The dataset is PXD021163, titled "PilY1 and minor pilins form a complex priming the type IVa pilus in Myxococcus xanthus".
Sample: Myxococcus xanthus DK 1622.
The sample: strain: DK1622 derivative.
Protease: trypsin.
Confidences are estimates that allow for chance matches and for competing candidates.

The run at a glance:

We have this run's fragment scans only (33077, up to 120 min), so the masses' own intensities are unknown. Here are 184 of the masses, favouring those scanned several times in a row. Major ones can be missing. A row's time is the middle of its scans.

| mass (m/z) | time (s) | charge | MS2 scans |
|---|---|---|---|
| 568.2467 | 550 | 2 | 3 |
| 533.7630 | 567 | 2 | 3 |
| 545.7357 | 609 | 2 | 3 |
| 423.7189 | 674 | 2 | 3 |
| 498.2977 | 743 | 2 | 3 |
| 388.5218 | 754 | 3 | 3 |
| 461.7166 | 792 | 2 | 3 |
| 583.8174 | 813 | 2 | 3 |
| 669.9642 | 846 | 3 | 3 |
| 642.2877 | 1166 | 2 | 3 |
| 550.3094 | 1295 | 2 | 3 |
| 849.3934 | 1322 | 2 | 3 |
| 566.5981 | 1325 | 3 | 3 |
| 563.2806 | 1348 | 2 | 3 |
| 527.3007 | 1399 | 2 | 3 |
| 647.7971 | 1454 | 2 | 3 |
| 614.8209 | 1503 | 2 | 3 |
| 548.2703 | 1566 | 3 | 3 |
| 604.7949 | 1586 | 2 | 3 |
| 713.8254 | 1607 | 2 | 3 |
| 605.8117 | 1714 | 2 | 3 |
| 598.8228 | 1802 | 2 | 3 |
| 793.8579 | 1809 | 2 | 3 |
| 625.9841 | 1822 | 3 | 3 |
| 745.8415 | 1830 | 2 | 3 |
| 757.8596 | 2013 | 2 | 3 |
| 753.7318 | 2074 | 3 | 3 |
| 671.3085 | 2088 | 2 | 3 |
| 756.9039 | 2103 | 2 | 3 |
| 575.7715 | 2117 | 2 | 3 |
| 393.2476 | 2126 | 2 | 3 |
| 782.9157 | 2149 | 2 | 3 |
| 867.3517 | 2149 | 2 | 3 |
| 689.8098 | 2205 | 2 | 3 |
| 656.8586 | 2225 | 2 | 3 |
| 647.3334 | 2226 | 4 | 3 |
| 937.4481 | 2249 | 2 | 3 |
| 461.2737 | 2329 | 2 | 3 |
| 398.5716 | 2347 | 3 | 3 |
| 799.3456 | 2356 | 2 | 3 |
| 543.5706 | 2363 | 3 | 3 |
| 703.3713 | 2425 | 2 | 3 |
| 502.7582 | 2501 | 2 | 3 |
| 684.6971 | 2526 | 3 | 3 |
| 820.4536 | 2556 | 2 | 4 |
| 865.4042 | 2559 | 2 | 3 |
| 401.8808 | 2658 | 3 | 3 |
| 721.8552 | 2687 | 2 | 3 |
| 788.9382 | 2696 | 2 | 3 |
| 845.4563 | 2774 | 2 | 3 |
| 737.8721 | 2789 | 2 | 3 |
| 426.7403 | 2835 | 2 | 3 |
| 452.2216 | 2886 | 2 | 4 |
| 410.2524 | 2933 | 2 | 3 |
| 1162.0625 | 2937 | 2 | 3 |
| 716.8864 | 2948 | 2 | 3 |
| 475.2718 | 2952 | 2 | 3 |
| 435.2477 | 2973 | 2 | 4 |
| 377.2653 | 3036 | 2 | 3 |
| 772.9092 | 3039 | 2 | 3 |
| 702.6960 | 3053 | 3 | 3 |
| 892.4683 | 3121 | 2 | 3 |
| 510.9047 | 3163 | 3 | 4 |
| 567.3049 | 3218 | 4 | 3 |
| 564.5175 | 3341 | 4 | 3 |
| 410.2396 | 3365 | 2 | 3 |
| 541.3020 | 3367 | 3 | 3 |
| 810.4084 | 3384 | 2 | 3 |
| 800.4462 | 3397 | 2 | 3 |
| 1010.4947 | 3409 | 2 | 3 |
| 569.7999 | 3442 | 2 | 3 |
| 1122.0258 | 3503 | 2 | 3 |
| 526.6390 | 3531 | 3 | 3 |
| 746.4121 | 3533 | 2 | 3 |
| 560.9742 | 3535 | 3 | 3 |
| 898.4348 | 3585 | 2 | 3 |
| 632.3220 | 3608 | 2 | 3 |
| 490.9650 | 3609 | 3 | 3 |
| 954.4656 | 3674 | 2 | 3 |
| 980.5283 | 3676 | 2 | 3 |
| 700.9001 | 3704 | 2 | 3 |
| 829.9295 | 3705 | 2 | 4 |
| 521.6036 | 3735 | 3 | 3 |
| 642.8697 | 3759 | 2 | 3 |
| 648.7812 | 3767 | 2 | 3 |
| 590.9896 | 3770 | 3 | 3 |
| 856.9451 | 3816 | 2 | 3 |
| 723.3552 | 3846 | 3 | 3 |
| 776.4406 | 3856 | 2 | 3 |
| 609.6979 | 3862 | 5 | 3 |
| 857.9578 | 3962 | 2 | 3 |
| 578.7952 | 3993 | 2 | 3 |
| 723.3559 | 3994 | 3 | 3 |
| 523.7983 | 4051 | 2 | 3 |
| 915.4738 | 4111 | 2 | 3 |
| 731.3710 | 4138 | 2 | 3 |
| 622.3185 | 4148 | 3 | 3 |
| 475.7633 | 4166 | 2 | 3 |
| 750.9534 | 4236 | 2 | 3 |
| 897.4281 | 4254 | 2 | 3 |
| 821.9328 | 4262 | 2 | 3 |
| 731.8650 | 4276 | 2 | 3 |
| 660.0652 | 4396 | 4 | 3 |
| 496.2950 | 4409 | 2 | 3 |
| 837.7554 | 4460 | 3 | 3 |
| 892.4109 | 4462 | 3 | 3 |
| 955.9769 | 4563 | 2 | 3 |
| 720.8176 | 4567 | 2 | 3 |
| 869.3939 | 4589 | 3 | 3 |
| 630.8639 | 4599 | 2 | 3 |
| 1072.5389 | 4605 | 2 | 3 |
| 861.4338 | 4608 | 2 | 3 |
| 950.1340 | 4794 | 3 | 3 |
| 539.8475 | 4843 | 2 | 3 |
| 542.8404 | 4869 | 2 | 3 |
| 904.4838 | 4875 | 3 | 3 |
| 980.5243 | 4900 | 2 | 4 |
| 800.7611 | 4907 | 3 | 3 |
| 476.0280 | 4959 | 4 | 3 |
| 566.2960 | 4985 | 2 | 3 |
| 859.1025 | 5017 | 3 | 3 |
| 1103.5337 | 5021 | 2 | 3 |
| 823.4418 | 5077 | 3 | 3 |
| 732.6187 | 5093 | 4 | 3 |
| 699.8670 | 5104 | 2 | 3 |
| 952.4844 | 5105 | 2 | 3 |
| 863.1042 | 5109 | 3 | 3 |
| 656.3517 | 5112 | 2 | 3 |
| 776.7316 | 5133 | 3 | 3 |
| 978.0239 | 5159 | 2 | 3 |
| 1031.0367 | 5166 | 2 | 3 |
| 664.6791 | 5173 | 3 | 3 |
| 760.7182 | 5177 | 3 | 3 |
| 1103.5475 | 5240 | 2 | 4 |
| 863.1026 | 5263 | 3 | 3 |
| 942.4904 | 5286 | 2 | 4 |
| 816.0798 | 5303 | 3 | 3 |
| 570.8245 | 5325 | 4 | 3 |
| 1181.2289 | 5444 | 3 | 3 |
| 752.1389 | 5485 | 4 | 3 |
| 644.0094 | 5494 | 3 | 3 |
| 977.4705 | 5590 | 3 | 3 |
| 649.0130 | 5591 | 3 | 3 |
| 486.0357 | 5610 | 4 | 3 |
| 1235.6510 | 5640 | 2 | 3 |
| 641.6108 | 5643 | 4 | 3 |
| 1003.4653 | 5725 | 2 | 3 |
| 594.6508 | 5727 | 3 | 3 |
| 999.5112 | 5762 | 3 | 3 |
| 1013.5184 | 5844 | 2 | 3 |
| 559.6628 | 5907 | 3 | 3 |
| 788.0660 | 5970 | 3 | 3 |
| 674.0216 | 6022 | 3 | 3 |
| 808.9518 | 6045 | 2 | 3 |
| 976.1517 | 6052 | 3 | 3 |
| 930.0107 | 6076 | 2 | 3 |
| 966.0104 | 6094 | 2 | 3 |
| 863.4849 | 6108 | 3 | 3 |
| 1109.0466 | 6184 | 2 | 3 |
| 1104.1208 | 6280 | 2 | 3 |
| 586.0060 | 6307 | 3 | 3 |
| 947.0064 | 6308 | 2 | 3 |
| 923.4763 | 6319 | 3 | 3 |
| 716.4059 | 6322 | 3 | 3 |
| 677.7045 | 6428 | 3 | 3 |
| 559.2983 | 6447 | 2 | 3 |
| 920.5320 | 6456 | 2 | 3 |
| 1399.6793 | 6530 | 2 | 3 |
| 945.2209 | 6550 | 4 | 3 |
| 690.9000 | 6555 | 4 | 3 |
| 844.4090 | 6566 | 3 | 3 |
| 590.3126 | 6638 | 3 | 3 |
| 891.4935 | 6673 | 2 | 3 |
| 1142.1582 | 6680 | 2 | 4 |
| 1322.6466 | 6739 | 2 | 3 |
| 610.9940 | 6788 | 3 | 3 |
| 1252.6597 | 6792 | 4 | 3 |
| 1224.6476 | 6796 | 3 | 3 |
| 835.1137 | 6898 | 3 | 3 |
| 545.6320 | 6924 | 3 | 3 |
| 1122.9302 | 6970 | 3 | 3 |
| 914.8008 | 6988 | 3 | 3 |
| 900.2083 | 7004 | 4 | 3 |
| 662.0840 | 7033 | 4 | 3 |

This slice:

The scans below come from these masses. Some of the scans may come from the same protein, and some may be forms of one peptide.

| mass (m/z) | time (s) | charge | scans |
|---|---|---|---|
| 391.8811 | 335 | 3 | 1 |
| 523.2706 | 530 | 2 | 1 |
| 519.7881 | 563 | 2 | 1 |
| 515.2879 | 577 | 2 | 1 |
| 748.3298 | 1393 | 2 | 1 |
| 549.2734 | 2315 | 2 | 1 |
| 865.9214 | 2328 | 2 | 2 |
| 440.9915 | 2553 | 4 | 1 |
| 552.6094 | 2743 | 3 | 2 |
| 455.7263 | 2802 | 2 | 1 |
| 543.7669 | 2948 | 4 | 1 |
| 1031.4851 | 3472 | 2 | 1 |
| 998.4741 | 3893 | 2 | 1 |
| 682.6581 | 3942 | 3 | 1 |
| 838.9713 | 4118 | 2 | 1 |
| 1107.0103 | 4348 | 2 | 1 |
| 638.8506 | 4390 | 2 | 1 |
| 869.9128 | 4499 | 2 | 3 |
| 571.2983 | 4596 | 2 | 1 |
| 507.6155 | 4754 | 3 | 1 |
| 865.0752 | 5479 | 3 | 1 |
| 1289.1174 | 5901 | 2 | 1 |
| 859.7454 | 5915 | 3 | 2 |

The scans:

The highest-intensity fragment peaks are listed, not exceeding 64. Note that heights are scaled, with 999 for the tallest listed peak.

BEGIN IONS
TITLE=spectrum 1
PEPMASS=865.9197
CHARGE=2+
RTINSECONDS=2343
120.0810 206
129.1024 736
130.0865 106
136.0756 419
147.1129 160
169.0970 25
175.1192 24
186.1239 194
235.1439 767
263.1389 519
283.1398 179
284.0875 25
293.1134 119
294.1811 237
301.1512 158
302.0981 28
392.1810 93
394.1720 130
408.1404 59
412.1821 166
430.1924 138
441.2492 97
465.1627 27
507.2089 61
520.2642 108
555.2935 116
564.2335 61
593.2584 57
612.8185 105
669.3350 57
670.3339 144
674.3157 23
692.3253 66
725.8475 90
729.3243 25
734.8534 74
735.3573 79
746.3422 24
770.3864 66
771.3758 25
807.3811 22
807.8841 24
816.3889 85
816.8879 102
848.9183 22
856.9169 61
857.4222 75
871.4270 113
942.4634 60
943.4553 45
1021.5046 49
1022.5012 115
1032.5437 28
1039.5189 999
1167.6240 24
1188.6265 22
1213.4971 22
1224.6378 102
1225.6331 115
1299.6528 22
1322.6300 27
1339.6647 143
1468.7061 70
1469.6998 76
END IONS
Match: VYEDGKPATTNNFFK
Match probability: 99%
Protein: Dipeptidyl-peptidase (MXAN_3774, Q1D5W7)
Fragment assignments: 120.0810 immonium F, 129.1024 y1-18, 130.0865 y1-17, 136.0756 immonium Y, 147.1129 y1, 169.0970 PA internal, 186.1239 GK internal, 235.1439 a2, 263.1389 b2, 284.0875 EDG-18 internal, 293.1134 YE internal, 294.1811 y2, 301.1512 DGK internal, 302.0981 EDG internal, 392.1810 b3, 408.1404 YED internal, 430.1924 EDGK internal, 441.2492 y3, 465.1627 YEDG internal, 507.2089 b4, 520.2642 y9^2+, 555.2935 y4, 564.2335 b5, 612.8185 y11^2+, 669.3350 y5, 670.3339 y12^2+, 674.3157 b6-18, 692.3253 b6, 725.8475 y13-18^2+, 734.8534 y13^2+, 735.3573 y13^2+ M+1, 770.3864 y6, 807.3811 y14-18^2+, 807.8841 y14-18^2+ M+1, 816.3889 y14^2+, 816.8879 y14^2+ M+1, 856.9169 p-18^2+, 857.4222 p-18^2+ M+1, 871.4270 y7, 942.4634 y8, 943.4553 b9-18, 1021.5046 y9-18, 1022.5012 y9-17, 1039.5189 y9, 1167.6240 y10, 1224.6378 y11, 1225.6331 y11 M+1, 1322.6300 y12-17, 1339.6647 y12, 1468.7061 y13, 1469.6998 y13 M+1

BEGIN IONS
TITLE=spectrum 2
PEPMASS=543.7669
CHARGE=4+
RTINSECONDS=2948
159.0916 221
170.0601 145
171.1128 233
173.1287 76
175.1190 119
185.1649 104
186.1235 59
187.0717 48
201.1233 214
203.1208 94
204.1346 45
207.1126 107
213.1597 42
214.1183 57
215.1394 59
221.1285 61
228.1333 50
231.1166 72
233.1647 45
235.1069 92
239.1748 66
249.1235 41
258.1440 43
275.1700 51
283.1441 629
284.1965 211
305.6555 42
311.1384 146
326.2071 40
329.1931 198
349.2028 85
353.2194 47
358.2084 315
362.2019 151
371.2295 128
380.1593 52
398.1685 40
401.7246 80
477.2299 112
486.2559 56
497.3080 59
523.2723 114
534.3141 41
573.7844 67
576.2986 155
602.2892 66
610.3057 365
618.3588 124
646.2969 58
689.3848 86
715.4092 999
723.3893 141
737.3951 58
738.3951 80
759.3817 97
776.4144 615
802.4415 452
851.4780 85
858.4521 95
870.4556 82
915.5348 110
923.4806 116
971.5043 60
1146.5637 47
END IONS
Match: WSDKGAQEGELTFISGHPGR
Match probability: 90%
Protein: Dipeptidyl-peptidase (MXAN_3774, Q1D5W7)
Fragment assignments: 159.0916 immonium W, 175.1190 y1, 305.6555 y6^2+, 329.1931 y3, 362.2019 y7^2+, 486.2559 y9^2+, 523.2723 y5, 610.3057 y6, 723.3893 y7, 870.4556 y8, 971.5043 y9
Probably co-isolated: GLLSPGTTLAR, 2+, precursor 543.32. Ions: 171.1128 b2, 284.1965 b3, 371.2295 b4, 618.3588 y6, 715.4092 y7, 802.4415 y8

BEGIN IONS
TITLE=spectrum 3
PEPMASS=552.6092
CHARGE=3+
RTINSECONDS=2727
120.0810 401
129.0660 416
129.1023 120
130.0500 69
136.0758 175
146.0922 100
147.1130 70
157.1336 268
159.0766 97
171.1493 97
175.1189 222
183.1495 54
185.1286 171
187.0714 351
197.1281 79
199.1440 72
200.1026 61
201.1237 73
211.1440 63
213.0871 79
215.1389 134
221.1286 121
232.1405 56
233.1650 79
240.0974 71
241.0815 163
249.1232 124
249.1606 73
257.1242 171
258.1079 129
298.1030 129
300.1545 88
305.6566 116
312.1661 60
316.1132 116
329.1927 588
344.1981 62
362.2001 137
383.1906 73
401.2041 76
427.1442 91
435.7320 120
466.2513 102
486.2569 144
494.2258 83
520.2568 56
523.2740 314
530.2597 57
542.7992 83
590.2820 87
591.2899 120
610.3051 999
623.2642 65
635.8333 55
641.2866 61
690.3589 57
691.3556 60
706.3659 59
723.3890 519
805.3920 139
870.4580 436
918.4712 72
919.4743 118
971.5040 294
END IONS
Relative to scan 2, this peptide measures about 516.23 Da lighter. Recurring here: that scan's y5, y6, y6^2+, y7, y7^2+, y8, y9 and y9^2+.
Match: GAQEGELTFISGHPGR
Match probability: 99%
Protein: Dipeptidyl-peptidase (MXAN_3774, Q1D5W7)
Fragment assignments: 120.0810 immonium F, 129.0660 b2, 159.0766 EG-28 internal, 175.1189 y1, 187.0714 EG internal, 197.1281 LT-18 internal, 200.1026 AQ internal, 201.1237 IS internal, 215.1389 LT internal, 221.1286 TF-28 internal, 232.1405 y2, 240.0974 b3-17, 249.1232 TF internal, 257.1242 b3, 258.1079 QE internal, 298.1030 EGE-18 internal, 300.1545 GEL internal, 305.6566 y6^2+, 312.1661 y3-17, 316.1132 EGE internal, 329.1927 y3, 362.2001 y7^2+, 401.2041 GELT internal, 435.7320 y8^2+, 466.2513 y4, 486.2569 y9^2+, 523.2740 y5, 542.7992 y10^2+, 610.3051 y6, 635.8333 y12^2+, 706.3659 y7-17, 723.3890 y7, 870.4580 y8, 971.5040 y9

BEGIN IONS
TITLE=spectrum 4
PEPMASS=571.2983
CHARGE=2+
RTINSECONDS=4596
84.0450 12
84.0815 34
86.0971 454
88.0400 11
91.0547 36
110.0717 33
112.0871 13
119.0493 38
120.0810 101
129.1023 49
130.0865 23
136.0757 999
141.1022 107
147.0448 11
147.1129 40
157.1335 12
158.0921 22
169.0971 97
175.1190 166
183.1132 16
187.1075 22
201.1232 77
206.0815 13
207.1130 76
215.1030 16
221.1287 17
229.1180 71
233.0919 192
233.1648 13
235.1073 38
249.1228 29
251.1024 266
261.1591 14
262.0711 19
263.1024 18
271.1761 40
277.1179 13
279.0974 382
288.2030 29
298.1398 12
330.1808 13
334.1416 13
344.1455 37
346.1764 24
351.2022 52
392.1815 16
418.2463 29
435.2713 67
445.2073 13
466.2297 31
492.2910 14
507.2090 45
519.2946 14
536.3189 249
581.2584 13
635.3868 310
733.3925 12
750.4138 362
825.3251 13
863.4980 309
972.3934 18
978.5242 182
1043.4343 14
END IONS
Match: YDLDVTFLR
Match probability: 99%
Protein: Dipeptidyl-peptidase (MXAN_3774, Q1D5W7)
Fragment assignments: 86.0971 immonium L/I, 88.0400 immonium D, 112.0871 immonium R-17, 120.0810 immonium F, 136.0757 immonium Y, 158.0921 y1-17, 175.1190 y1, 183.1132 VT-18 internal, 187.1075 DV-28 internal, 201.1232 VT internal, 215.1030 DV internal, 221.1287 TF-28 internal, 229.1180 DL internal, 233.1648 FL-28 internal, 249.1228 TF internal, 251.1024 a2, 261.1591 FL internal, 271.1761 y2-17, 279.0974 b2, 288.2030 y2, 344.1455 DLD internal, 392.1815 b3, 418.2463 y3-17, 435.2713 y3, 507.2090 b4, 519.2946 y4-17, 536.3189 y4, 635.3868 y5, 733.3925 y6-17, 750.4138 y6, 863.4980 y7, 978.5242 y8

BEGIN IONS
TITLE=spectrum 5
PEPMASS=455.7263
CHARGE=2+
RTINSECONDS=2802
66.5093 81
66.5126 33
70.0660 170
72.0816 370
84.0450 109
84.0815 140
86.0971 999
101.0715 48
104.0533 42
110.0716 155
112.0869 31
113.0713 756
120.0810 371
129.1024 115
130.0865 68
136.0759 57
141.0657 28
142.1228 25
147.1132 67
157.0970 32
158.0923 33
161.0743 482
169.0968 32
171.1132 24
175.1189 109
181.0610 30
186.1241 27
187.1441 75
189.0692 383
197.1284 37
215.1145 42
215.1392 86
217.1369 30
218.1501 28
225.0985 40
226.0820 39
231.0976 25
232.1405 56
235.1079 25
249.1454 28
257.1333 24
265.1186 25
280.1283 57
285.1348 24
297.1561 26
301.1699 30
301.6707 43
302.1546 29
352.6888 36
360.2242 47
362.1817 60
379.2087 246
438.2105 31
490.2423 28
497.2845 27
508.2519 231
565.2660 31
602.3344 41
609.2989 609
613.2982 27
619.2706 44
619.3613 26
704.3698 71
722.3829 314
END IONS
Match: GMLTEFGR
Match probability: 99%
Protein: Dipeptidyl-peptidase (MXAN_3774, Q1D5W7)
Fragment assignments: 84.0450 immonium E-18, 86.0971 immonium L/I, 104.0533 immonium M, 112.0869 immonium R-17, 120.0810 immonium F, 158.0923 y1-17, 161.0743 a2, 175.1189 y1, 187.1441 LT-28 internal, 189.0692 b2, 197.1284 LT-18 internal, 215.1145 y2-17, 215.1392 LT internal, 231.0976 TE internal, 232.1405 y2, 302.1546 b3, 352.6888 y6-18^2+, 362.1817 y3-17, 379.2087 y3, 490.2423 y4-18, 508.2519 y4, 609.2989 y5, 704.3698 y6-18, 722.3829 y6

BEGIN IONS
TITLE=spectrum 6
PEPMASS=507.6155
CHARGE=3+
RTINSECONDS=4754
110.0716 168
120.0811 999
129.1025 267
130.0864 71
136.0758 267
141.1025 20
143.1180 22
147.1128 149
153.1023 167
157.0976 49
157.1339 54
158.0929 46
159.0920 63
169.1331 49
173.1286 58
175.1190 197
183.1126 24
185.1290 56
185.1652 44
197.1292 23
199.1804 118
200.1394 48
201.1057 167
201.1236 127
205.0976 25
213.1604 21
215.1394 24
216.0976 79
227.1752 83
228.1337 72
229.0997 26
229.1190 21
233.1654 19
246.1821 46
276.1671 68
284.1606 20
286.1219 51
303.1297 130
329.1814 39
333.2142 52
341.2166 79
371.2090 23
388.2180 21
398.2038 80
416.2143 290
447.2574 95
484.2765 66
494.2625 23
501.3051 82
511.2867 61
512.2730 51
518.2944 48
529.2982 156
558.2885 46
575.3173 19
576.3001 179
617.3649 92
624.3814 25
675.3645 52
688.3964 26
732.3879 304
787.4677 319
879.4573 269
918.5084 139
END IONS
Match: ISTNLLFGVENSVK
Match probability: 99%
Protein: Dipeptidyl-peptidase (MXAN_3774, Q1D5W7)
Fragment assignments: 120.0811 immonium F, 129.1025 y1-18, 130.0864 y1-17, 147.1128 y1, 157.0976 GV internal, 173.1286 a2, 183.1126 b2-18, 199.1804 LL-28 internal, 200.1394 NL-28 internal, 201.1236 b2, 205.0976 FG internal, 216.0976 TN internal, 227.1752 LL internal, 228.1337 NL internal, 229.1190 VE internal, 246.1821 y2, 284.1606 b3-18, 303.1297 STN internal, 329.1814 y6-18^2+, 333.2142 y3, 341.2166 NLL internal, 388.2180 a4, 398.2038 b4-18, 416.2143 b4, 447.2574 y4, 501.3051 a5, 511.2867 b5-18, 512.2730 b5-17, 529.2982 b5, 558.2885 y5-18, 576.3001 y5, 675.3645 y6, 732.3879 y7, 879.4573 y8

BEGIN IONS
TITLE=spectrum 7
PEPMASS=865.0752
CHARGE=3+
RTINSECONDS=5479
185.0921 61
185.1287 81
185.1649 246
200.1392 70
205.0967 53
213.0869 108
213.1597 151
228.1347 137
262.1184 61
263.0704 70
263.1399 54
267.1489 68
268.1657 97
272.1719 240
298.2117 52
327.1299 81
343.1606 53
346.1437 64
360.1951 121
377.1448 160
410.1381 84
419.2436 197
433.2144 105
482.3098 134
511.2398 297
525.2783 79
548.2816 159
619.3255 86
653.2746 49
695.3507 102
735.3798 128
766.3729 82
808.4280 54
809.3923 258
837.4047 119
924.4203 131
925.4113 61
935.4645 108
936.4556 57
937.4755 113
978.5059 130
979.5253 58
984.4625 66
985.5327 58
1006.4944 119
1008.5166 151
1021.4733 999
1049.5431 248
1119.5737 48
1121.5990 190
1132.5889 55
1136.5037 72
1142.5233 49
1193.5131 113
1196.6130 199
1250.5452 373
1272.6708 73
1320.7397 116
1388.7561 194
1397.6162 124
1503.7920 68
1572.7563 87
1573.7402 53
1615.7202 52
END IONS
Match: LVM[+15.9949]APEHAIAFFGGDPDNFEFPR
Match probability: 99%
Protein: Dipeptidyl-peptidase (MXAN_3774, Q1D5W7)
Fragment assignments: 185.0921 DP-28 internal, 185.1649 a2, 205.0967 FG internal, 213.0869 DP internal, 213.1597 b2, 262.1184 NF internal, 272.1719 y2, 327.1299 PDN internal, 360.1951 b3, 377.1448 DNF internal, 419.2436 y3, 433.2144 b8^2+, 511.2398 y8^2+, 525.2783 b10^2+, 548.2816 y4, 695.3507 y5, 809.3923 y6, 924.4203 y7, 978.5059 b9, 1021.4733 y8, 1049.5431 b10, 1136.5037 y9, 1193.5131 y10, 1196.6130 b11, 1250.5452 y11, 1397.6162 y12, 1572.7563 b15, 1615.7202 y14
Probably co-isolated: ALLLENIHPSAGEMLAAEGFQVER, 3+, precursor 865.78. Ions: 185.1287 b2, 298.2117 b3, 735.3798 y6, 935.4645 y8, 1006.4944 y9, 1119.5737 y10

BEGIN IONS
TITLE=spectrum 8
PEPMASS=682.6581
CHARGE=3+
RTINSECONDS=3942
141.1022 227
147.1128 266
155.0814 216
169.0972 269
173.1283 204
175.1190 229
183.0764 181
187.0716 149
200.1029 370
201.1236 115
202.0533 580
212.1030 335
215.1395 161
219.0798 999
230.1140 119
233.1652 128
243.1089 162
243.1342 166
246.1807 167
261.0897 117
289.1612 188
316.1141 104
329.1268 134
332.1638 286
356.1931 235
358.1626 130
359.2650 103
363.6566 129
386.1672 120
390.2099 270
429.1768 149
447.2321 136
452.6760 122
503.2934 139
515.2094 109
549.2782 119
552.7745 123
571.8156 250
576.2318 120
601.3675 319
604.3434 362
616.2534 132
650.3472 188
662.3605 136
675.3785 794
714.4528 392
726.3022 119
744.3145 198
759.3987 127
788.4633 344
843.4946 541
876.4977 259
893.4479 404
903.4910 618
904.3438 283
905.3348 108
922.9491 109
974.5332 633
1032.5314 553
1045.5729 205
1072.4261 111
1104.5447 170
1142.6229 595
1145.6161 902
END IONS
Match: AQGEETQC[+57.0215]PAMEINQLVK
Match probability: 99%
Protein: Dipeptidyl-peptidase (MXAN_3774, Q1D5W7)
Fragment assignments: 147.1128 y1, 183.0764 b2-17, 200.1029 b2, 246.1807 y2, 316.1141 GEE internal, 329.1268 C[+57.0215]PA internal, 356.1931 INQ internal, 359.2650 y3, 386.1672 b4, 429.1768 PAME internal, 515.2094 b5, 571.8156 y10^2+, 601.3675 y5, 616.2534 b6, 714.4528 y6, 726.3022 b7-18, 744.3145 b7, 843.4946 y7, 904.3438 b8, 974.5332 y8, 1045.5729 y9, 1072.4261 b10, 1142.6229 y10

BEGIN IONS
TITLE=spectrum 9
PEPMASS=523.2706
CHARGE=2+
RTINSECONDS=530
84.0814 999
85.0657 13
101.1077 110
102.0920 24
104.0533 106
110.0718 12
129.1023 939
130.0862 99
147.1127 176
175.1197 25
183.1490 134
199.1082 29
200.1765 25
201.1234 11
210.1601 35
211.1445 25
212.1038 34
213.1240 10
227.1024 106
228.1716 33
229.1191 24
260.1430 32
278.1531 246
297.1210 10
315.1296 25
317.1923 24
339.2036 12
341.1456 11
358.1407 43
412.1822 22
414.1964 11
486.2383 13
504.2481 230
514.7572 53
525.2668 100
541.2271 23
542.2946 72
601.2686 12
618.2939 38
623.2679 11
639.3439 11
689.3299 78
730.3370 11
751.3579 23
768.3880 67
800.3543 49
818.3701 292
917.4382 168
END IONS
Match: KVEANPEMK
Match probability: 99%
Protein: Dipeptidyl-peptidase (MXAN_3774, Q1D5W7)
Fragment assignments: 84.0814 immonium K-17, 101.1077 a1, 104.0533 immonium M, 129.1023 y1-18, 130.0862 y1-17, 147.1127 y1, 199.1082 PE-28 internal, 200.1765 a2, 201.1234 VE-28 internal, 210.1601 b2-18, 211.1445 b2-17, 212.1038 NP internal, 227.1024 PE internal, 228.1716 b2, 229.1191 VE internal, 260.1430 y2-18, 278.1531 y2, 297.1210 EAN-18 internal, 315.1296 EAN internal, 339.2036 b3-18, 341.1456 NPE internal, 358.1407 PEM internal, 412.1822 EANP internal, 414.1964 VEAN internal, 486.2383 y4-18, 504.2481 y4, 514.7572 p-17^2+, 525.2668 b5-17, 542.2946 b5, 601.2686 y5-17, 618.2939 y5, 639.3439 b6, 689.3299 y6, 751.3579 b7-17, 768.3880 b7, 800.3543 y7-18, 818.3701 y7, 917.4382 y8

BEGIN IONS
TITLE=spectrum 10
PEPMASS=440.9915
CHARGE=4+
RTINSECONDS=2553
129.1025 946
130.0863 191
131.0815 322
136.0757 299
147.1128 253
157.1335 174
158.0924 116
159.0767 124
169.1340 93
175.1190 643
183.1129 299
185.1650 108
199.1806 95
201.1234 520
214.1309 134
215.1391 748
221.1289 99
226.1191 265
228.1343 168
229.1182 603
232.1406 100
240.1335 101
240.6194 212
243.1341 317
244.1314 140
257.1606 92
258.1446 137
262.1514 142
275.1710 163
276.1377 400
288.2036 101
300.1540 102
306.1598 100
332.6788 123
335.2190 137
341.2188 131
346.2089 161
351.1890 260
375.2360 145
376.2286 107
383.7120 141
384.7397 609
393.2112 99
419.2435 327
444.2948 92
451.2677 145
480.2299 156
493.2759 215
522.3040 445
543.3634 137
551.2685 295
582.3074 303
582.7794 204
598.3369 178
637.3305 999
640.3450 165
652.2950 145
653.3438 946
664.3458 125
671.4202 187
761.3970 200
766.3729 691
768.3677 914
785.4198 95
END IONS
Match: GRHEALLDKTFFAQK
Match probability: 99%
Protein: Dipeptidyl-peptidase (MXAN_3774, Q1D5W7)
Fragment assignments: 129.1025 y1-18, 130.0863 y1-17, 147.1128 y1, 214.1309 b2, 240.6194 b4^2+, 257.1606 y2-18, 258.1446 y2-17, 275.1710 y2, 276.1377 b5^2+, 332.6788 b6^2+, 346.2089 y3, 351.1890 b3, 480.2299 b4, 493.2759 y4, 551.2685 b5, 640.3450 y5, 664.3458 b6

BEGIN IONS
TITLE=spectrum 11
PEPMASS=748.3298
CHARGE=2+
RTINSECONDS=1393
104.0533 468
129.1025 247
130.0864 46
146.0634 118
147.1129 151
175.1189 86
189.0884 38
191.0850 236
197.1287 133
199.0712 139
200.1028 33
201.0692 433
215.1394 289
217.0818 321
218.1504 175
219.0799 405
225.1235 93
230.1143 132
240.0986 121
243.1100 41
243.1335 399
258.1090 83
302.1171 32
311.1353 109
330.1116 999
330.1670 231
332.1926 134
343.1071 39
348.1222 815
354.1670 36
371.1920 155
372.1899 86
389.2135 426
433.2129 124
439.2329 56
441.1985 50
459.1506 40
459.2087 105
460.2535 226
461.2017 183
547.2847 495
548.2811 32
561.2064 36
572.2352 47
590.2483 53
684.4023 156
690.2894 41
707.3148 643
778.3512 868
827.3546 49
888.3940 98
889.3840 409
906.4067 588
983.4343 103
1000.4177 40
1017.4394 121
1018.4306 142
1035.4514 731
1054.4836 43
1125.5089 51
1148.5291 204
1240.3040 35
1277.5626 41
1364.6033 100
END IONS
Match: MSELEQAC[+57.0215]SAGNAK
Match probability: 99%
Protein: Dipeptidyl-peptidase (MXAN_3774, Q1D5W7)
Fragment assignments: 104.0533 immonium M, 129.1025 y1-18, 130.0864 y1-17, 147.1129 y1, 189.0884 SE-28 internal, 191.0850 a2, 199.0712 SE-18 internal, 200.1028 QA internal, 201.0692 b2-18, 215.1394 EL-28 internal, 217.0818 SE internal, 218.1504 y2, 219.0799 b2, 225.1235 EL-18 internal, 230.1143 EQ-28 internal, 240.0986 EQ-18 internal, 243.1100 AGN internal, 243.1335 EL internal, 258.1090 EQ internal, 330.1116 b3-18, 330.1670 SEL internal, 332.1926 y3, 348.1222 b3, 371.1920 LEQ internal, 372.1899 y4-17, 389.2135 y4, 433.2129 a4, 459.2087 SELE internal, 460.2535 y5, 461.2017 b4, 547.2847 y6, 572.2352 b5-18, 590.2483 b5, 690.2894 y7-17, 707.3148 y7, 778.3512 y8, 888.3940 y9-18, 889.3840 y9-17, 906.4067 y9, 1017.4394 y10-18, 1018.4306 y10-17, 1035.4514 y10, 1148.5291 y11, 1277.5626 y12, 1364.6033 y13

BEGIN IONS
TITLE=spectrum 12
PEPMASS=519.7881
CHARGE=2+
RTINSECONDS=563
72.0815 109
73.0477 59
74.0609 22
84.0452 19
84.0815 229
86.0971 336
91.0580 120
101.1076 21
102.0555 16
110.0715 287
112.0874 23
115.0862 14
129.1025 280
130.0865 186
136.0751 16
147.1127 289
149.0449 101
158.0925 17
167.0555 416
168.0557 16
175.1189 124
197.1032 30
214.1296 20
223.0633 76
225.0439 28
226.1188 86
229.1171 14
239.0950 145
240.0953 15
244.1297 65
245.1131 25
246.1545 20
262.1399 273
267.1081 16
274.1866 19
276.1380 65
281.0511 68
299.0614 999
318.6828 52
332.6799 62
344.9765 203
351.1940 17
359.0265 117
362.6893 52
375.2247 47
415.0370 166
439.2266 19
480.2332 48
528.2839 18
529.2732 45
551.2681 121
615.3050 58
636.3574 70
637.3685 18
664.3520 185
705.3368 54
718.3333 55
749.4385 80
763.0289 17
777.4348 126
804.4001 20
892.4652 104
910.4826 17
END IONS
Against scan 10, the neutral mass is about 722.38 Da lighter. Recurring here: scan 10's b2, b4, b5, b5^2+, b6, b6^2+ and y1.
Match: GRHEALLDK
Match probability: 99%
Protein: Dipeptidyl-peptidase (MXAN_3774, Q1D5W7)
Fragment assignments: 84.0452 immonium E-18, 84.0815 immonium K-17, 86.0971 immonium L/I, 101.1076 immonium K, 102.0555 immonium E, 110.0715 immonium H, 112.0874 immonium R-17, 129.1025 y1-18, 130.0865 y1-17, 147.1127 y1, 197.1032 b2-17, 214.1296 b2, 244.1297 y2-18, 245.1131 y2-17, 262.1399 y2, 276.1380 b5^2+, 332.6799 b6^2+, 375.2247 y3, 480.2332 b4, 551.2681 b5, 636.3574 a6, 664.3520 b6, 749.4385 a7, 777.4348 b7, 892.4652 b8

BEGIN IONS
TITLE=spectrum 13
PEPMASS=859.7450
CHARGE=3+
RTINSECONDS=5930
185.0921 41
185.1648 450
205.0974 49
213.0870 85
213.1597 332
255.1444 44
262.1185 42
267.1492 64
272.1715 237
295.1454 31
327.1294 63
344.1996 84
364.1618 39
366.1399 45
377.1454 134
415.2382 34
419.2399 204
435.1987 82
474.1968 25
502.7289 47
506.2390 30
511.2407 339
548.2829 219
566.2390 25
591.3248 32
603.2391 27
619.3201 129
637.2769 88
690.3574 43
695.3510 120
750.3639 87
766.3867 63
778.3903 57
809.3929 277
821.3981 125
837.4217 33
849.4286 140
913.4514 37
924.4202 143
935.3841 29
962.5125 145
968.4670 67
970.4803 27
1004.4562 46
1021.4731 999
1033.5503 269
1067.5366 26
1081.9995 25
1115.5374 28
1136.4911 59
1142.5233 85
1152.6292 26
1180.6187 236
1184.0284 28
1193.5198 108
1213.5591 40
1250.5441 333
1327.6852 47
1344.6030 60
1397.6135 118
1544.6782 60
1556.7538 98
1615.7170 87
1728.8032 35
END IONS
Relative to scan 7, the neutral mass is about 15.99 Da lighter. The peaks in common include scan 7's y7, y8, y8^2+, y9, y10, y11, y12 and y14. Shifted by that mass: that scan's b3 to 344.1996, b9 to 962.5125, b10 to 1033.5503, b11 to 1180.6187, b15 to 1556.7538.
Match: LVMAPEHAIAFFGGDPDNFEFPR
Match probability: 99%
Protein: Dipeptidyl-peptidase (MXAN_3774, Q1D5W7)
Fragment assignments: 185.0921 DP-28 internal, 185.1648 a2, 205.0974 FG internal, 213.0870 DP internal, 213.1597 b2, 255.1444 y2-17, 262.1185 NF internal, 267.1492 FF-28 internal, 272.1715 y2, 295.1454 FF internal, 327.1294 PDN internal, 344.1996 b3, 364.1618 PEH internal, 377.1454 DNF internal, 415.2382 b4, 419.2399 y3, 435.1987 APEH internal, 474.1968 PDNF internal, 502.7289 y8-17^2+, 511.2407 y8^2+, 548.2829 y4, 603.2391 PDNFE internal, 619.3201 PEHAIA internal, 695.3510 y5, 778.3903 b7, 809.3929 y6, 849.4286 b8, 924.4202 y7, 962.5125 b9, 1004.4562 y8-17, 1021.4731 y8, 1033.5503 b10, 1081.9995 y19^2+, 1136.4911 y9, 1152.6292 a11, 1180.6187 b11, 1193.5198 y10, 1250.5441 y11, 1327.6852 b12, 1397.6135 y12, 1544.6782 y13, 1556.7538 b15, 1615.7170 y14, 1728.8032 y15

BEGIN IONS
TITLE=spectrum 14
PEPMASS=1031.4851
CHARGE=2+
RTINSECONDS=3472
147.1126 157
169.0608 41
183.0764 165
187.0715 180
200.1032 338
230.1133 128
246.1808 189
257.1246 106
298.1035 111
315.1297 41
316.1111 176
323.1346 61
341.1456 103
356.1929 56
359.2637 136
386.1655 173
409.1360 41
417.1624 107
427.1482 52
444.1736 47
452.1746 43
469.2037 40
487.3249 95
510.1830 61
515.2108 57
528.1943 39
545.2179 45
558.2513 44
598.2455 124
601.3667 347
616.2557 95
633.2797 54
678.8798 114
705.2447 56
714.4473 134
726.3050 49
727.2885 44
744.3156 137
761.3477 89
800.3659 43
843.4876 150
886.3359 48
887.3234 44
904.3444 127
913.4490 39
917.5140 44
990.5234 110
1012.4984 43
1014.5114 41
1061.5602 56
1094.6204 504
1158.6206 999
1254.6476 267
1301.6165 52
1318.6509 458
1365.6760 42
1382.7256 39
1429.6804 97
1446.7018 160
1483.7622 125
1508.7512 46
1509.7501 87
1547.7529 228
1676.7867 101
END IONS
Compared with scan 8, the neutral mass is about 16.00 Da heavier. The peaks in common include scan 8's b7, b8, y1, y2, y3, y5, y6 and y7. Moved by the same mass: scan 8's y8 to 990.5234, y9 to 1061.5602, y10 to 1158.6206.
Match: AQGEETQC[+57.0215]PAM[+15.9949]EINQLVK
Match probability: 99%
Protein: Dipeptidyl-peptidase (MXAN_3774, Q1D5W7)
Fragment assignments: 147.1126 y1, 169.0608 GE-18 internal, 183.0764 b2-17, 187.0715 GE internal, 200.1032 b2, 230.1133 TQ internal, 246.1808 y2, 257.1246 b3, 298.1035 GEE-18 internal, 315.1297 QGE internal, 316.1111 GEE internal, 356.1929 INQ internal, 359.2637 y3, 386.1655 b4, 417.1624 GEET internal, 444.1736 QGEE internal, 487.3249 y4, 515.2108 b5, 598.2455 b6-18, 601.3667 y5, 616.2557 b6, 714.4473 y6, 726.3050 b7-18, 727.2885 b7-17, 744.3156 b7, 843.4876 y7, 886.3359 b8-18, 887.3234 b8-17, 904.3444 b8, 990.5234 y8, 1061.5602 y9, 1094.6204 y10-64, 1158.6206 y10, 1254.6476 y11-64, 1301.6165 y11-17, 1318.6509 y11, 1429.6804 y12-17, 1446.7018 y12, 1483.7622 y13-64, 1547.7529 y13, 1676.7867 y14

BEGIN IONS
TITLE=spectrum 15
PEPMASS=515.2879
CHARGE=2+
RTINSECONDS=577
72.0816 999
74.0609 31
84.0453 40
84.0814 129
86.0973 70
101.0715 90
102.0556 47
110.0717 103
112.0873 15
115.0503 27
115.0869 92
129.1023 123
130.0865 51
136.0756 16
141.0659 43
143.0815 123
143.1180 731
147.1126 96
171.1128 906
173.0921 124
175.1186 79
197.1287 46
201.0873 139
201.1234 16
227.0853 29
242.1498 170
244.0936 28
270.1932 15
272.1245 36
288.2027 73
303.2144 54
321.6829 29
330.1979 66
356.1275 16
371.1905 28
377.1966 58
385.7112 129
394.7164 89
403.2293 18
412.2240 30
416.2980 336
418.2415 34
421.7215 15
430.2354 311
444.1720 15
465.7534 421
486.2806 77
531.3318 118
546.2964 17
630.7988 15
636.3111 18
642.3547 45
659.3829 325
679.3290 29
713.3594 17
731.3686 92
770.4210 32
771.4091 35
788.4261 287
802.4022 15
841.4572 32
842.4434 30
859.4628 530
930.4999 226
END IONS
Match: VAAEQDLRK
Match probability: 99%
Protein: Dipeptidyl-peptidase (MXAN_3774, Q1D5W7)
Fragment assignments: 72.0816 immonium V, 84.0453 immonium E-18, 84.0814 immonium K-17, 86.0973 immonium L/I, 101.0715 immonium Q, 102.0556 immonium E, 112.0873 immonium R-17, 115.0869 AA-28 internal, 129.1023 y1-18, 130.0865 y1-17, 143.0815 AA internal, 143.1180 a2, 147.1126 y1, 171.1128 b2, 173.0921 AE-28 internal, 201.0873 AE internal, 242.1498 b3, 244.0936 QD internal, 270.1932 LR internal, 272.1245 AAE internal, 303.2144 y2, 321.6829 y5-17^2+, 330.1979 y5^2+, 371.1905 b4, 385.7112 y6-18^2+, 394.7164 y6^2+, 416.2980 y3, 421.7215 y7-17^2+, 430.2354 y7^2+, 444.1720 AEQD internal, 465.7534 y8^2+, 642.3547 y5-17, 659.3829 y5, 770.4210 y6-18, 788.4261 y6, 841.4572 y7-18, 842.4434 y7-17, 859.4628 y7, 930.4999 y8

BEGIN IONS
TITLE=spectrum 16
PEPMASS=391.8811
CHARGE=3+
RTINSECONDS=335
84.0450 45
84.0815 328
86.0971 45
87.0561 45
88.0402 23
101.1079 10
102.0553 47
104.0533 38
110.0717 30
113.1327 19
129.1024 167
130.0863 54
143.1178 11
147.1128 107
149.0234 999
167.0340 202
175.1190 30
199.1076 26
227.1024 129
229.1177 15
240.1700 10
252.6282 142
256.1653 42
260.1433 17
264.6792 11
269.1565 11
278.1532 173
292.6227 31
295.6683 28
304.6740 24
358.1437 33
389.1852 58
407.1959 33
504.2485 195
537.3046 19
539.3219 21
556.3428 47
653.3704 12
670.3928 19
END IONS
Relative to scan 9, this peptide measures about 128.09 Da heavier. The peaks in common include scan 9's y1, y2 and y4. Moved by the same mass: scan 9's b5 to 670.3928 (b6 here).
Match: KKVEANPEMK
Match probability: 99%
Protein: Dipeptidyl-peptidase (MXAN_3774, Q1D5W7)
Fragment assignments: 84.0450 immonium E-18, 84.0815 immonium K-17, 87.0561 immonium N, 101.1079 a1, 102.0553 immonium E, 104.0533 immonium M, 129.1024 b2^2+, 130.0863 y1-17, 147.1128 y1, 240.1700 b2-17, 252.6282 y4^2+, 260.1433 y2-18, 278.1532 y2, 358.1437 PEM internal, 389.1852 y3-18, 407.1959 y3, 504.2485 y4, 539.3219 b5-17, 556.3428 b5, 670.3928 b6

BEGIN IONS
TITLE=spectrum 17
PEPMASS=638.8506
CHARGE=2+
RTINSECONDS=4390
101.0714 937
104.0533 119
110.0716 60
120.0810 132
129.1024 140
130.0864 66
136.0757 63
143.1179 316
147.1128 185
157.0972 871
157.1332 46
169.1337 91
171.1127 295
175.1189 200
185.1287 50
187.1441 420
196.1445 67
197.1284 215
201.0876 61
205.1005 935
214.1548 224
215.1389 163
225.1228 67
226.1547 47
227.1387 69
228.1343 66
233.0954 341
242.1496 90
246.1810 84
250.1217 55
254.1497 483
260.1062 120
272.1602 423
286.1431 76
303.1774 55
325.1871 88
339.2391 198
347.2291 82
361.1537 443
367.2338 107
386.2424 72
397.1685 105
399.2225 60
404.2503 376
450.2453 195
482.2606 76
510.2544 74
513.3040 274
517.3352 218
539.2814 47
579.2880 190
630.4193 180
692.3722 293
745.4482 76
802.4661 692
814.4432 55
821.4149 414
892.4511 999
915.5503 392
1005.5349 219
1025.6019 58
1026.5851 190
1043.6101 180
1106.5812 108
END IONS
Match: GLTIAELEFQR
Match probability: 99%
Protein: Dipeptidyl-peptidase (MXAN_3774, Q1D5W7)
Fragment assignments: 101.0714 immonium Q, 120.0810 immonium F, 143.1179 a2, 171.1127 b2, 175.1189 y1, 254.1497 b3-18, 272.1602 b3, 303.1774 y2, 367.2338 b4-18, 450.2453 y3, 579.2880 y4, 692.3722 y5, 821.4149 y6, 892.4511 y7, 1005.5349 y8, 1106.5812 y9

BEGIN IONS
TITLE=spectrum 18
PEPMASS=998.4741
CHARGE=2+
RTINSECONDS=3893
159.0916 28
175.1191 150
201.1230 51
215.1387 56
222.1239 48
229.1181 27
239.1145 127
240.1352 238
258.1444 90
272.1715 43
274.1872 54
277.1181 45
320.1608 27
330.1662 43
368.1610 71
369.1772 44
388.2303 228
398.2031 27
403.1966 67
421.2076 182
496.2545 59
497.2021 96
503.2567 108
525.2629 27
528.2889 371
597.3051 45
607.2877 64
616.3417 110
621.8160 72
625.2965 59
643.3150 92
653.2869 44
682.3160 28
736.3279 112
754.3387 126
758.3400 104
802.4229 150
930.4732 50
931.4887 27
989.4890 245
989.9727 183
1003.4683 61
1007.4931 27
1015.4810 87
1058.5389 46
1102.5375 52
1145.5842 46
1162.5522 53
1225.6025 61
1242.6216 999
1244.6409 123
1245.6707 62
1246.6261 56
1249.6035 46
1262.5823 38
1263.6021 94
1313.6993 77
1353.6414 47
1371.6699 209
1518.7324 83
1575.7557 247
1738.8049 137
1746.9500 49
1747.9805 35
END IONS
Match: EKYGFEPSQQWLDNVR
Match probability: 90%
Protein: Dipeptidyl-peptidase (MXAN_3774, Q1D5W7)
Fragment assignments: 159.0916 immonium W, 175.1191 y1, 201.1230 LD-28 internal, 229.1181 LD internal, 240.1352 b2-18, 258.1444 b2, 274.1872 y2, 277.1181 FE internal, 368.1610 YGF internal, 388.2303 y3, 403.1966 b3-18, 421.2076 b3, 496.2545 KYGF internal, 497.2021 YGFE internal, 503.2567 y4, 597.3051 a5, 607.2877 b5-18, 616.3417 y5, 621.8160 y10^2+, 625.2965 b5, 736.3279 b6-18, 754.3387 b6, 802.4229 y6, 930.4732 y7, 989.9727 p-17^2+, 1058.5389 y8, 1225.6025 y10-17, 1242.6216 y10, 1353.6414 y11-18, 1371.6699 y11, 1518.7324 y12, 1575.7557 y13, 1738.8049 y14

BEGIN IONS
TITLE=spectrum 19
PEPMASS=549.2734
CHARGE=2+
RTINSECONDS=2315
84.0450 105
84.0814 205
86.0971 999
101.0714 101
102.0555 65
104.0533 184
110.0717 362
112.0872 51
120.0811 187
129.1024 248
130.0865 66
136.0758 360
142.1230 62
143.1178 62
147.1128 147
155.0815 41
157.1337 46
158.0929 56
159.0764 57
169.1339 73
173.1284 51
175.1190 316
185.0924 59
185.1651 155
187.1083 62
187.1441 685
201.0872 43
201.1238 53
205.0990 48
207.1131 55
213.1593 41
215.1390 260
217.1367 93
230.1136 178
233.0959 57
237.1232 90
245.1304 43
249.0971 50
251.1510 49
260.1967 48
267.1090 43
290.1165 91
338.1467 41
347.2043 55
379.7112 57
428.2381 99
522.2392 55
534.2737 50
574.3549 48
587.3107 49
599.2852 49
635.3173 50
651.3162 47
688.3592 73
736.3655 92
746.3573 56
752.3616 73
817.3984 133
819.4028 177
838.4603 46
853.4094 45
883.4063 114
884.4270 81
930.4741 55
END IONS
Match: TLM[+15.9949]TLSEMR
Match probability: 85%
Protein: Dipeptidyl-peptidase (MXAN_3774, Q1D5W7)
Fragment assignments: 84.0450 immonium E-18, 86.0971 immonium L/I, 102.0555 immonium E, 104.0533 immonium M, 112.0872 immonium R-17, 158.0929 y1-17, 175.1190 y1, 187.1441 a2, 215.1390 b2, 522.2392 y4, 635.3173 y5, 736.3655 y6, 819.4028 y7-64, 883.4063 y7
Probably co-isolated: LTYAEHLAFHDTAR, 3+, precursor 548.94. Ions: 347.2043 y3, 599.2852 y5, 746.3573 y6, 817.3984 y7, 930.4741 y8

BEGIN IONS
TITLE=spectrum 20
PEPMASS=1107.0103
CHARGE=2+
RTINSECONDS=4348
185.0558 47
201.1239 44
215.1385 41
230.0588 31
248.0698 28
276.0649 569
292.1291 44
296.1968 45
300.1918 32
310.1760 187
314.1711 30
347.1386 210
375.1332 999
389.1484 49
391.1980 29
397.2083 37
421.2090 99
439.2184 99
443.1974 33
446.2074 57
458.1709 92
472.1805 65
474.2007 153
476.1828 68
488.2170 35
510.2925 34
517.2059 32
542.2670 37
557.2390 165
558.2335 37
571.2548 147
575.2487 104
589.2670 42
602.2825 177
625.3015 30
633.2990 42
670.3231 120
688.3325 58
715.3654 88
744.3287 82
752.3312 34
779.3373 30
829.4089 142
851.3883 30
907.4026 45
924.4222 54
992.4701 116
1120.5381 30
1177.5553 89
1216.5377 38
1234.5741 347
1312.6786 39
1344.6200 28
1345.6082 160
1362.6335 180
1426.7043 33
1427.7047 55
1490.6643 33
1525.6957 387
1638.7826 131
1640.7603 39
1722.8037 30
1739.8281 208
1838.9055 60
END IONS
Match: C[+57.0215]DVVTLYQGGQYNLYEYK
Match probability: 99%
Protein: Dipeptidyl-peptidase (MXAN_3774, Q1D5W7)
Fragment assignments: 201.1239 VT internal, 215.1385 TL internal, 248.0698 a2, 276.0649 b2, 292.1291 YQ internal, 300.1918 VVT internal, 310.1760 y2, 314.1711 DVV internal, 347.1386 a3, 375.1332 b3, 391.1980 YNL internal, 421.2090 y3-18, 439.2184 y3, 446.2074 a4, 474.2007 b4, 557.2390 b5-18, 575.2487 b5, 602.2825 y4, 670.3231 b6-18, 688.3325 b6, 715.3654 y5, 829.4089 y6, 992.4701 y7, 1120.5381 y8, 1177.5553 y9, 1234.5741 y10, 1344.6200 y11-18, 1345.6082 y11-17, 1362.6335 y11, 1525.6957 y12, 1638.7826 y13, 1722.8037 y14-17, 1739.8281 y14, 1838.9055 y15

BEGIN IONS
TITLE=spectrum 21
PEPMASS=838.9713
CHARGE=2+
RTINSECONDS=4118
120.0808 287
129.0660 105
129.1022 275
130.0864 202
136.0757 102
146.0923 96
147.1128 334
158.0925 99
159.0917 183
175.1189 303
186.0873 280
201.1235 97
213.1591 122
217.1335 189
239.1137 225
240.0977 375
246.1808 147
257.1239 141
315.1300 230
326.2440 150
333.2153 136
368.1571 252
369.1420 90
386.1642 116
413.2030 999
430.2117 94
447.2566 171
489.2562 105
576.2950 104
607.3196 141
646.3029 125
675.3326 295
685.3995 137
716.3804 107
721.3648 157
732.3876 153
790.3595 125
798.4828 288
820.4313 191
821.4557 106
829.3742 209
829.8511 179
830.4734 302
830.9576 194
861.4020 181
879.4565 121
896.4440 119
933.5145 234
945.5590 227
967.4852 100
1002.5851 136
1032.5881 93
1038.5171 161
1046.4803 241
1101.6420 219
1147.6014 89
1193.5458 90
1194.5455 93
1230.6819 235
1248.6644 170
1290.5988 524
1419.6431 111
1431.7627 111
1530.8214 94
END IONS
Relative to scan 6, the neutral mass is about 156.10 Da heavier. Recurring here: scan 6's y1, y2, y3, y4, y5, y7 and y8. Moved by the same mass: scan 6's b5 to 685.3995 (b6 here).
Match: RISTNLLFGVENSVK
Match probability: 99%
Protein: Dipeptidyl-peptidase (MXAN_3774, Q1D5W7)
Fragment assignments: 120.0808 immonium F, 129.1022 y1-18, 130.0864 y1-17, 147.1128 y1, 246.1808 y2, 333.2153 y3, 447.2566 y4, 576.2950 y5, 685.3995 b6, 716.3804 b13^2+, 732.3876 y7, 798.4828 b7, 879.4565 y8, 945.5590 b8, 1101.6420 b10, 1230.6819 b11, 1431.7627 b13, 1530.8214 b14
Probably co-isolated: NAELTDVLVNPAYTR, 2+, precursor 838.44. Ions: 175.1189 y1, 186.0873 b2, 315.1300 b3, 607.3196 y5, 721.3648 y6, 820.4313 y7, 933.5145 y8, 1032.5881 y9, 1248.6644 y11

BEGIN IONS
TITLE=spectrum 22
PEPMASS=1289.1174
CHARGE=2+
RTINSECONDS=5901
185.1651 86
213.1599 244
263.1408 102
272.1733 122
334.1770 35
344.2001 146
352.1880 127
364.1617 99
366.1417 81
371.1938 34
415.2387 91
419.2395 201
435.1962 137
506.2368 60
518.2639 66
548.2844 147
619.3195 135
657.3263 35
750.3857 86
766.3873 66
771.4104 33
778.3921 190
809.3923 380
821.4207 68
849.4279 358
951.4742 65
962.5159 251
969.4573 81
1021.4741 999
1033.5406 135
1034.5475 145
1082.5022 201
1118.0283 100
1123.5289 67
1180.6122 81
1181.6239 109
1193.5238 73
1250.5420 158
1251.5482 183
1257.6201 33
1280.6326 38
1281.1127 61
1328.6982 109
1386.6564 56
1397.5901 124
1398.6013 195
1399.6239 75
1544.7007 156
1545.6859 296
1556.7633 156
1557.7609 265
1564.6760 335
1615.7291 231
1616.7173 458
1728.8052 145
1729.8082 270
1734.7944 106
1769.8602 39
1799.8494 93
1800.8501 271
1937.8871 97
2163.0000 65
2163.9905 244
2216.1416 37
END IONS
Same neutral mass as scan 13, in a different charge state and at about the same time. The peaks in common include scan 13's y4, y6, y8, y10, y11, y13, y14 and y15.
Match: LVMAPEHAIAFFGGDPDNFEFPR
Match probability: 99%
Protein: Dipeptidyl-peptidase (MXAN_3774, Q1D5W7)
Fragment assignments: 185.1651 a2, 213.1599 b2, 272.1733 y2, 344.2001 b3, 364.1617 PEH internal, 415.2387 b4, 419.2395 y3, 435.1962 APEH internal, 548.2844 y4, 619.3195 PEHAIA internal, 778.3921 b7, 809.3923 y6, 849.4279 b8, 962.5159 b9, 1021.4741 y8, 1033.5406 b10, 1034.5475 b10 M+1, 1180.6122 b11, 1181.6239 b11 M+1, 1193.5238 y10, 1250.5420 y11, 1251.5482 y11 M+1, 1544.7007 y13, 1556.7633 b15, 1557.7609 b15 M+1, 1615.7291 y14, 1728.8052 y15, 1729.8082 y15 M+1, 1799.8494 y16, 2163.0000 y19

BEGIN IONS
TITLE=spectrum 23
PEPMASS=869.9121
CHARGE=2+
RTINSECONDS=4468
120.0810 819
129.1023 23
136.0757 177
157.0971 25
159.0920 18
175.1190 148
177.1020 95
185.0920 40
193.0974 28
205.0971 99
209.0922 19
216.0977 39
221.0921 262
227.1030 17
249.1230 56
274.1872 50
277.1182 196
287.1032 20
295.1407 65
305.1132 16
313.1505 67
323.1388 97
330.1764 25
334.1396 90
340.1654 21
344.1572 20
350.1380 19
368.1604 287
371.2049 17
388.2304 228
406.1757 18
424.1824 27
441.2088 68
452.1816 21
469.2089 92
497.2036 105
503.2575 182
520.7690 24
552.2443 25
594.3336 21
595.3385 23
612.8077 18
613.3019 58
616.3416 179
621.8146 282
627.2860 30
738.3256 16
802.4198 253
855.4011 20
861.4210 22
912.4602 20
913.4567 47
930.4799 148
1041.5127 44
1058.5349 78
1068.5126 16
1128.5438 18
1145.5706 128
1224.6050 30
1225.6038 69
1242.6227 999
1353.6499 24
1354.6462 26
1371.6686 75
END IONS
Against scan 18, this peptide measures about 257.12 Da lighter. Recurring here: scan 18's y4, y5, y6, y7, y8, y10, y10^2+ and y11. Moved by the same mass: scan 18's b6 to 497.2036 (b4 here).
Match: YGFEPSQQWLDNVR
Match probability: 99%
Protein: Dipeptidyl-peptidase (MXAN_3774, Q1D5W7)
Fragment assignments: 120.0810 immonium F, 136.0757 immonium Y, 157.0971 PS-28 internal, 159.0920 immonium W, 175.1190 y1, 177.1020 GF-28 internal, 185.0920 PS internal, 193.0974 a2, 205.0971 GF internal, 209.0922 EP-18 internal, 216.0977 SQ internal, 221.0921 b2, 227.1030 EP internal, 249.1230 FE-28 internal, 274.1872 y2, 277.1182 FE internal, 295.1407 PSQ-18 internal, 313.1505 PSQ internal, 334.1396 GFE internal, 340.1654 a3, 344.1572 SQQ internal, 368.1604 b3, 371.2049 y3-17, 388.2304 y3, 441.2088 PSQQ internal, 469.2089 a4, 497.2036 b4, 503.2575 y4, 520.7690 y8-18^2+, 612.8077 y10-18^2+, 613.3019 y10-17^2+, 616.3416 y5, 621.8146 y10^2+, 627.2860 PSQQW internal, 802.4198 y6, 912.4602 y7-18, 913.4567 y7-17, 930.4799 y7, 1041.5127 y8-17, 1058.5349 y8, 1128.5438 y9-17, 1145.5706 y9, 1224.6050 y10-18, 1225.6038 y10-17, 1242.6227 y10, 1353.6499 y11-18, 1354.6462 y11-17, 1371.6686 y11

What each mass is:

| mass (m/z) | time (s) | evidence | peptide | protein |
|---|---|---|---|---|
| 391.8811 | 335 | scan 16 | KKVEANPEMK | Dipeptidyl-peptidase (Q1D5W7) |
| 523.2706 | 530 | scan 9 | KVEANPEMK | Dipeptidyl-peptidase (Q1D5W7) |
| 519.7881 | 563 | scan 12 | GRHEALLDK | Dipeptidyl-peptidase (Q1D5W7) |
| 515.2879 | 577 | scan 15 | VAAEQDLRK | Dipeptidyl-peptidase (Q1D5W7) |
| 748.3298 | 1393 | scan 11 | MSELEQAC[+57.0215]SAGNAK | Dipeptidyl-peptidase (Q1D5W7) |
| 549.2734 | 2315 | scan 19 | TLM[+15.9949]TLSEMR | Dipeptidyl-peptidase (Q1D5W7) |
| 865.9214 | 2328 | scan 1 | VYEDGKPATTNNFFK | Dipeptidyl-peptidase (Q1D5W7) |
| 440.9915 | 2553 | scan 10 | GRHEALLDKTFFAQK | Dipeptidyl-peptidase (Q1D5W7) |
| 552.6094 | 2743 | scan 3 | GAQEGELTFISGHPGR | Dipeptidyl-peptidase (Q1D5W7) |
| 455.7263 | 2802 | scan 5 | GMLTEFGR | Dipeptidyl-peptidase (Q1D5W7) |
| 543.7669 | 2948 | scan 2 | WSDKGAQEGELTFISGHPGR | Dipeptidyl-peptidase (Q1D5W7) |
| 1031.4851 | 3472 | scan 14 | AQGEETQC[+57.0215]PAM[+15.9949]EINQLVK | Dipeptidyl-peptidase (Q1D5W7) |
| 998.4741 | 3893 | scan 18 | EKYGFEPSQQWLDNVR | Dipeptidyl-peptidase (Q1D5W7) |
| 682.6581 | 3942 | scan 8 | AQGEETQC[+57.0215]PAMEINQLVK | Dipeptidyl-peptidase (Q1D5W7) |
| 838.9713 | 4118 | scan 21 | RISTNLLFGVENSVK | Dipeptidyl-peptidase (Q1D5W7) |
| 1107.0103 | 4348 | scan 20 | C[+57.0215]DVVTLYQGGQYNLYEYK | Dipeptidyl-peptidase (Q1D5W7) |
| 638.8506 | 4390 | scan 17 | GLTIAELEFQR | Dipeptidyl-peptidase (Q1D5W7) |
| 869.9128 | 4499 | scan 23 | YGFEPSQQWLDNVR | Dipeptidyl-peptidase (Q1D5W7) |
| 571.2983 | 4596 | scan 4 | YDLDVTFLR | Dipeptidyl-peptidase (Q1D5W7) |
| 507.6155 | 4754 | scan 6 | ISTNLLFGVENSVK | Dipeptidyl-peptidase (Q1D5W7) |
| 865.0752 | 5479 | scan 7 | LVM[+15.9949]APEHAIAFFGGDPDNFEFPR | Dipeptidyl-peptidase (Q1D5W7) |
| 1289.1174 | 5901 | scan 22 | LVMAPEHAIAFFGGDPDNFEFPR | Dipeptidyl-peptidase (Q1D5W7) |
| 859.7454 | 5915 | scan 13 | LVMAPEHAIAFFGGDPDNFEFPR | Dipeptidyl-peptidase (Q1D5W7) |

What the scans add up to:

- Scans 1, 2, 3, 4, 5, 6, 7, 8, 9, 10, 11, 12, 13, 14, 15, 16, 17, 18, 19, 20, 21, 22 and 23: 20 peptides of Dipeptidyl-peptidase (MXAN_3774, Q1D5W7). These scans cover residues 52-67, 118-135, 163-176, 179-196, 203-269, 273-283, 290-306, 313-327 and 331-363 of its 714 residues.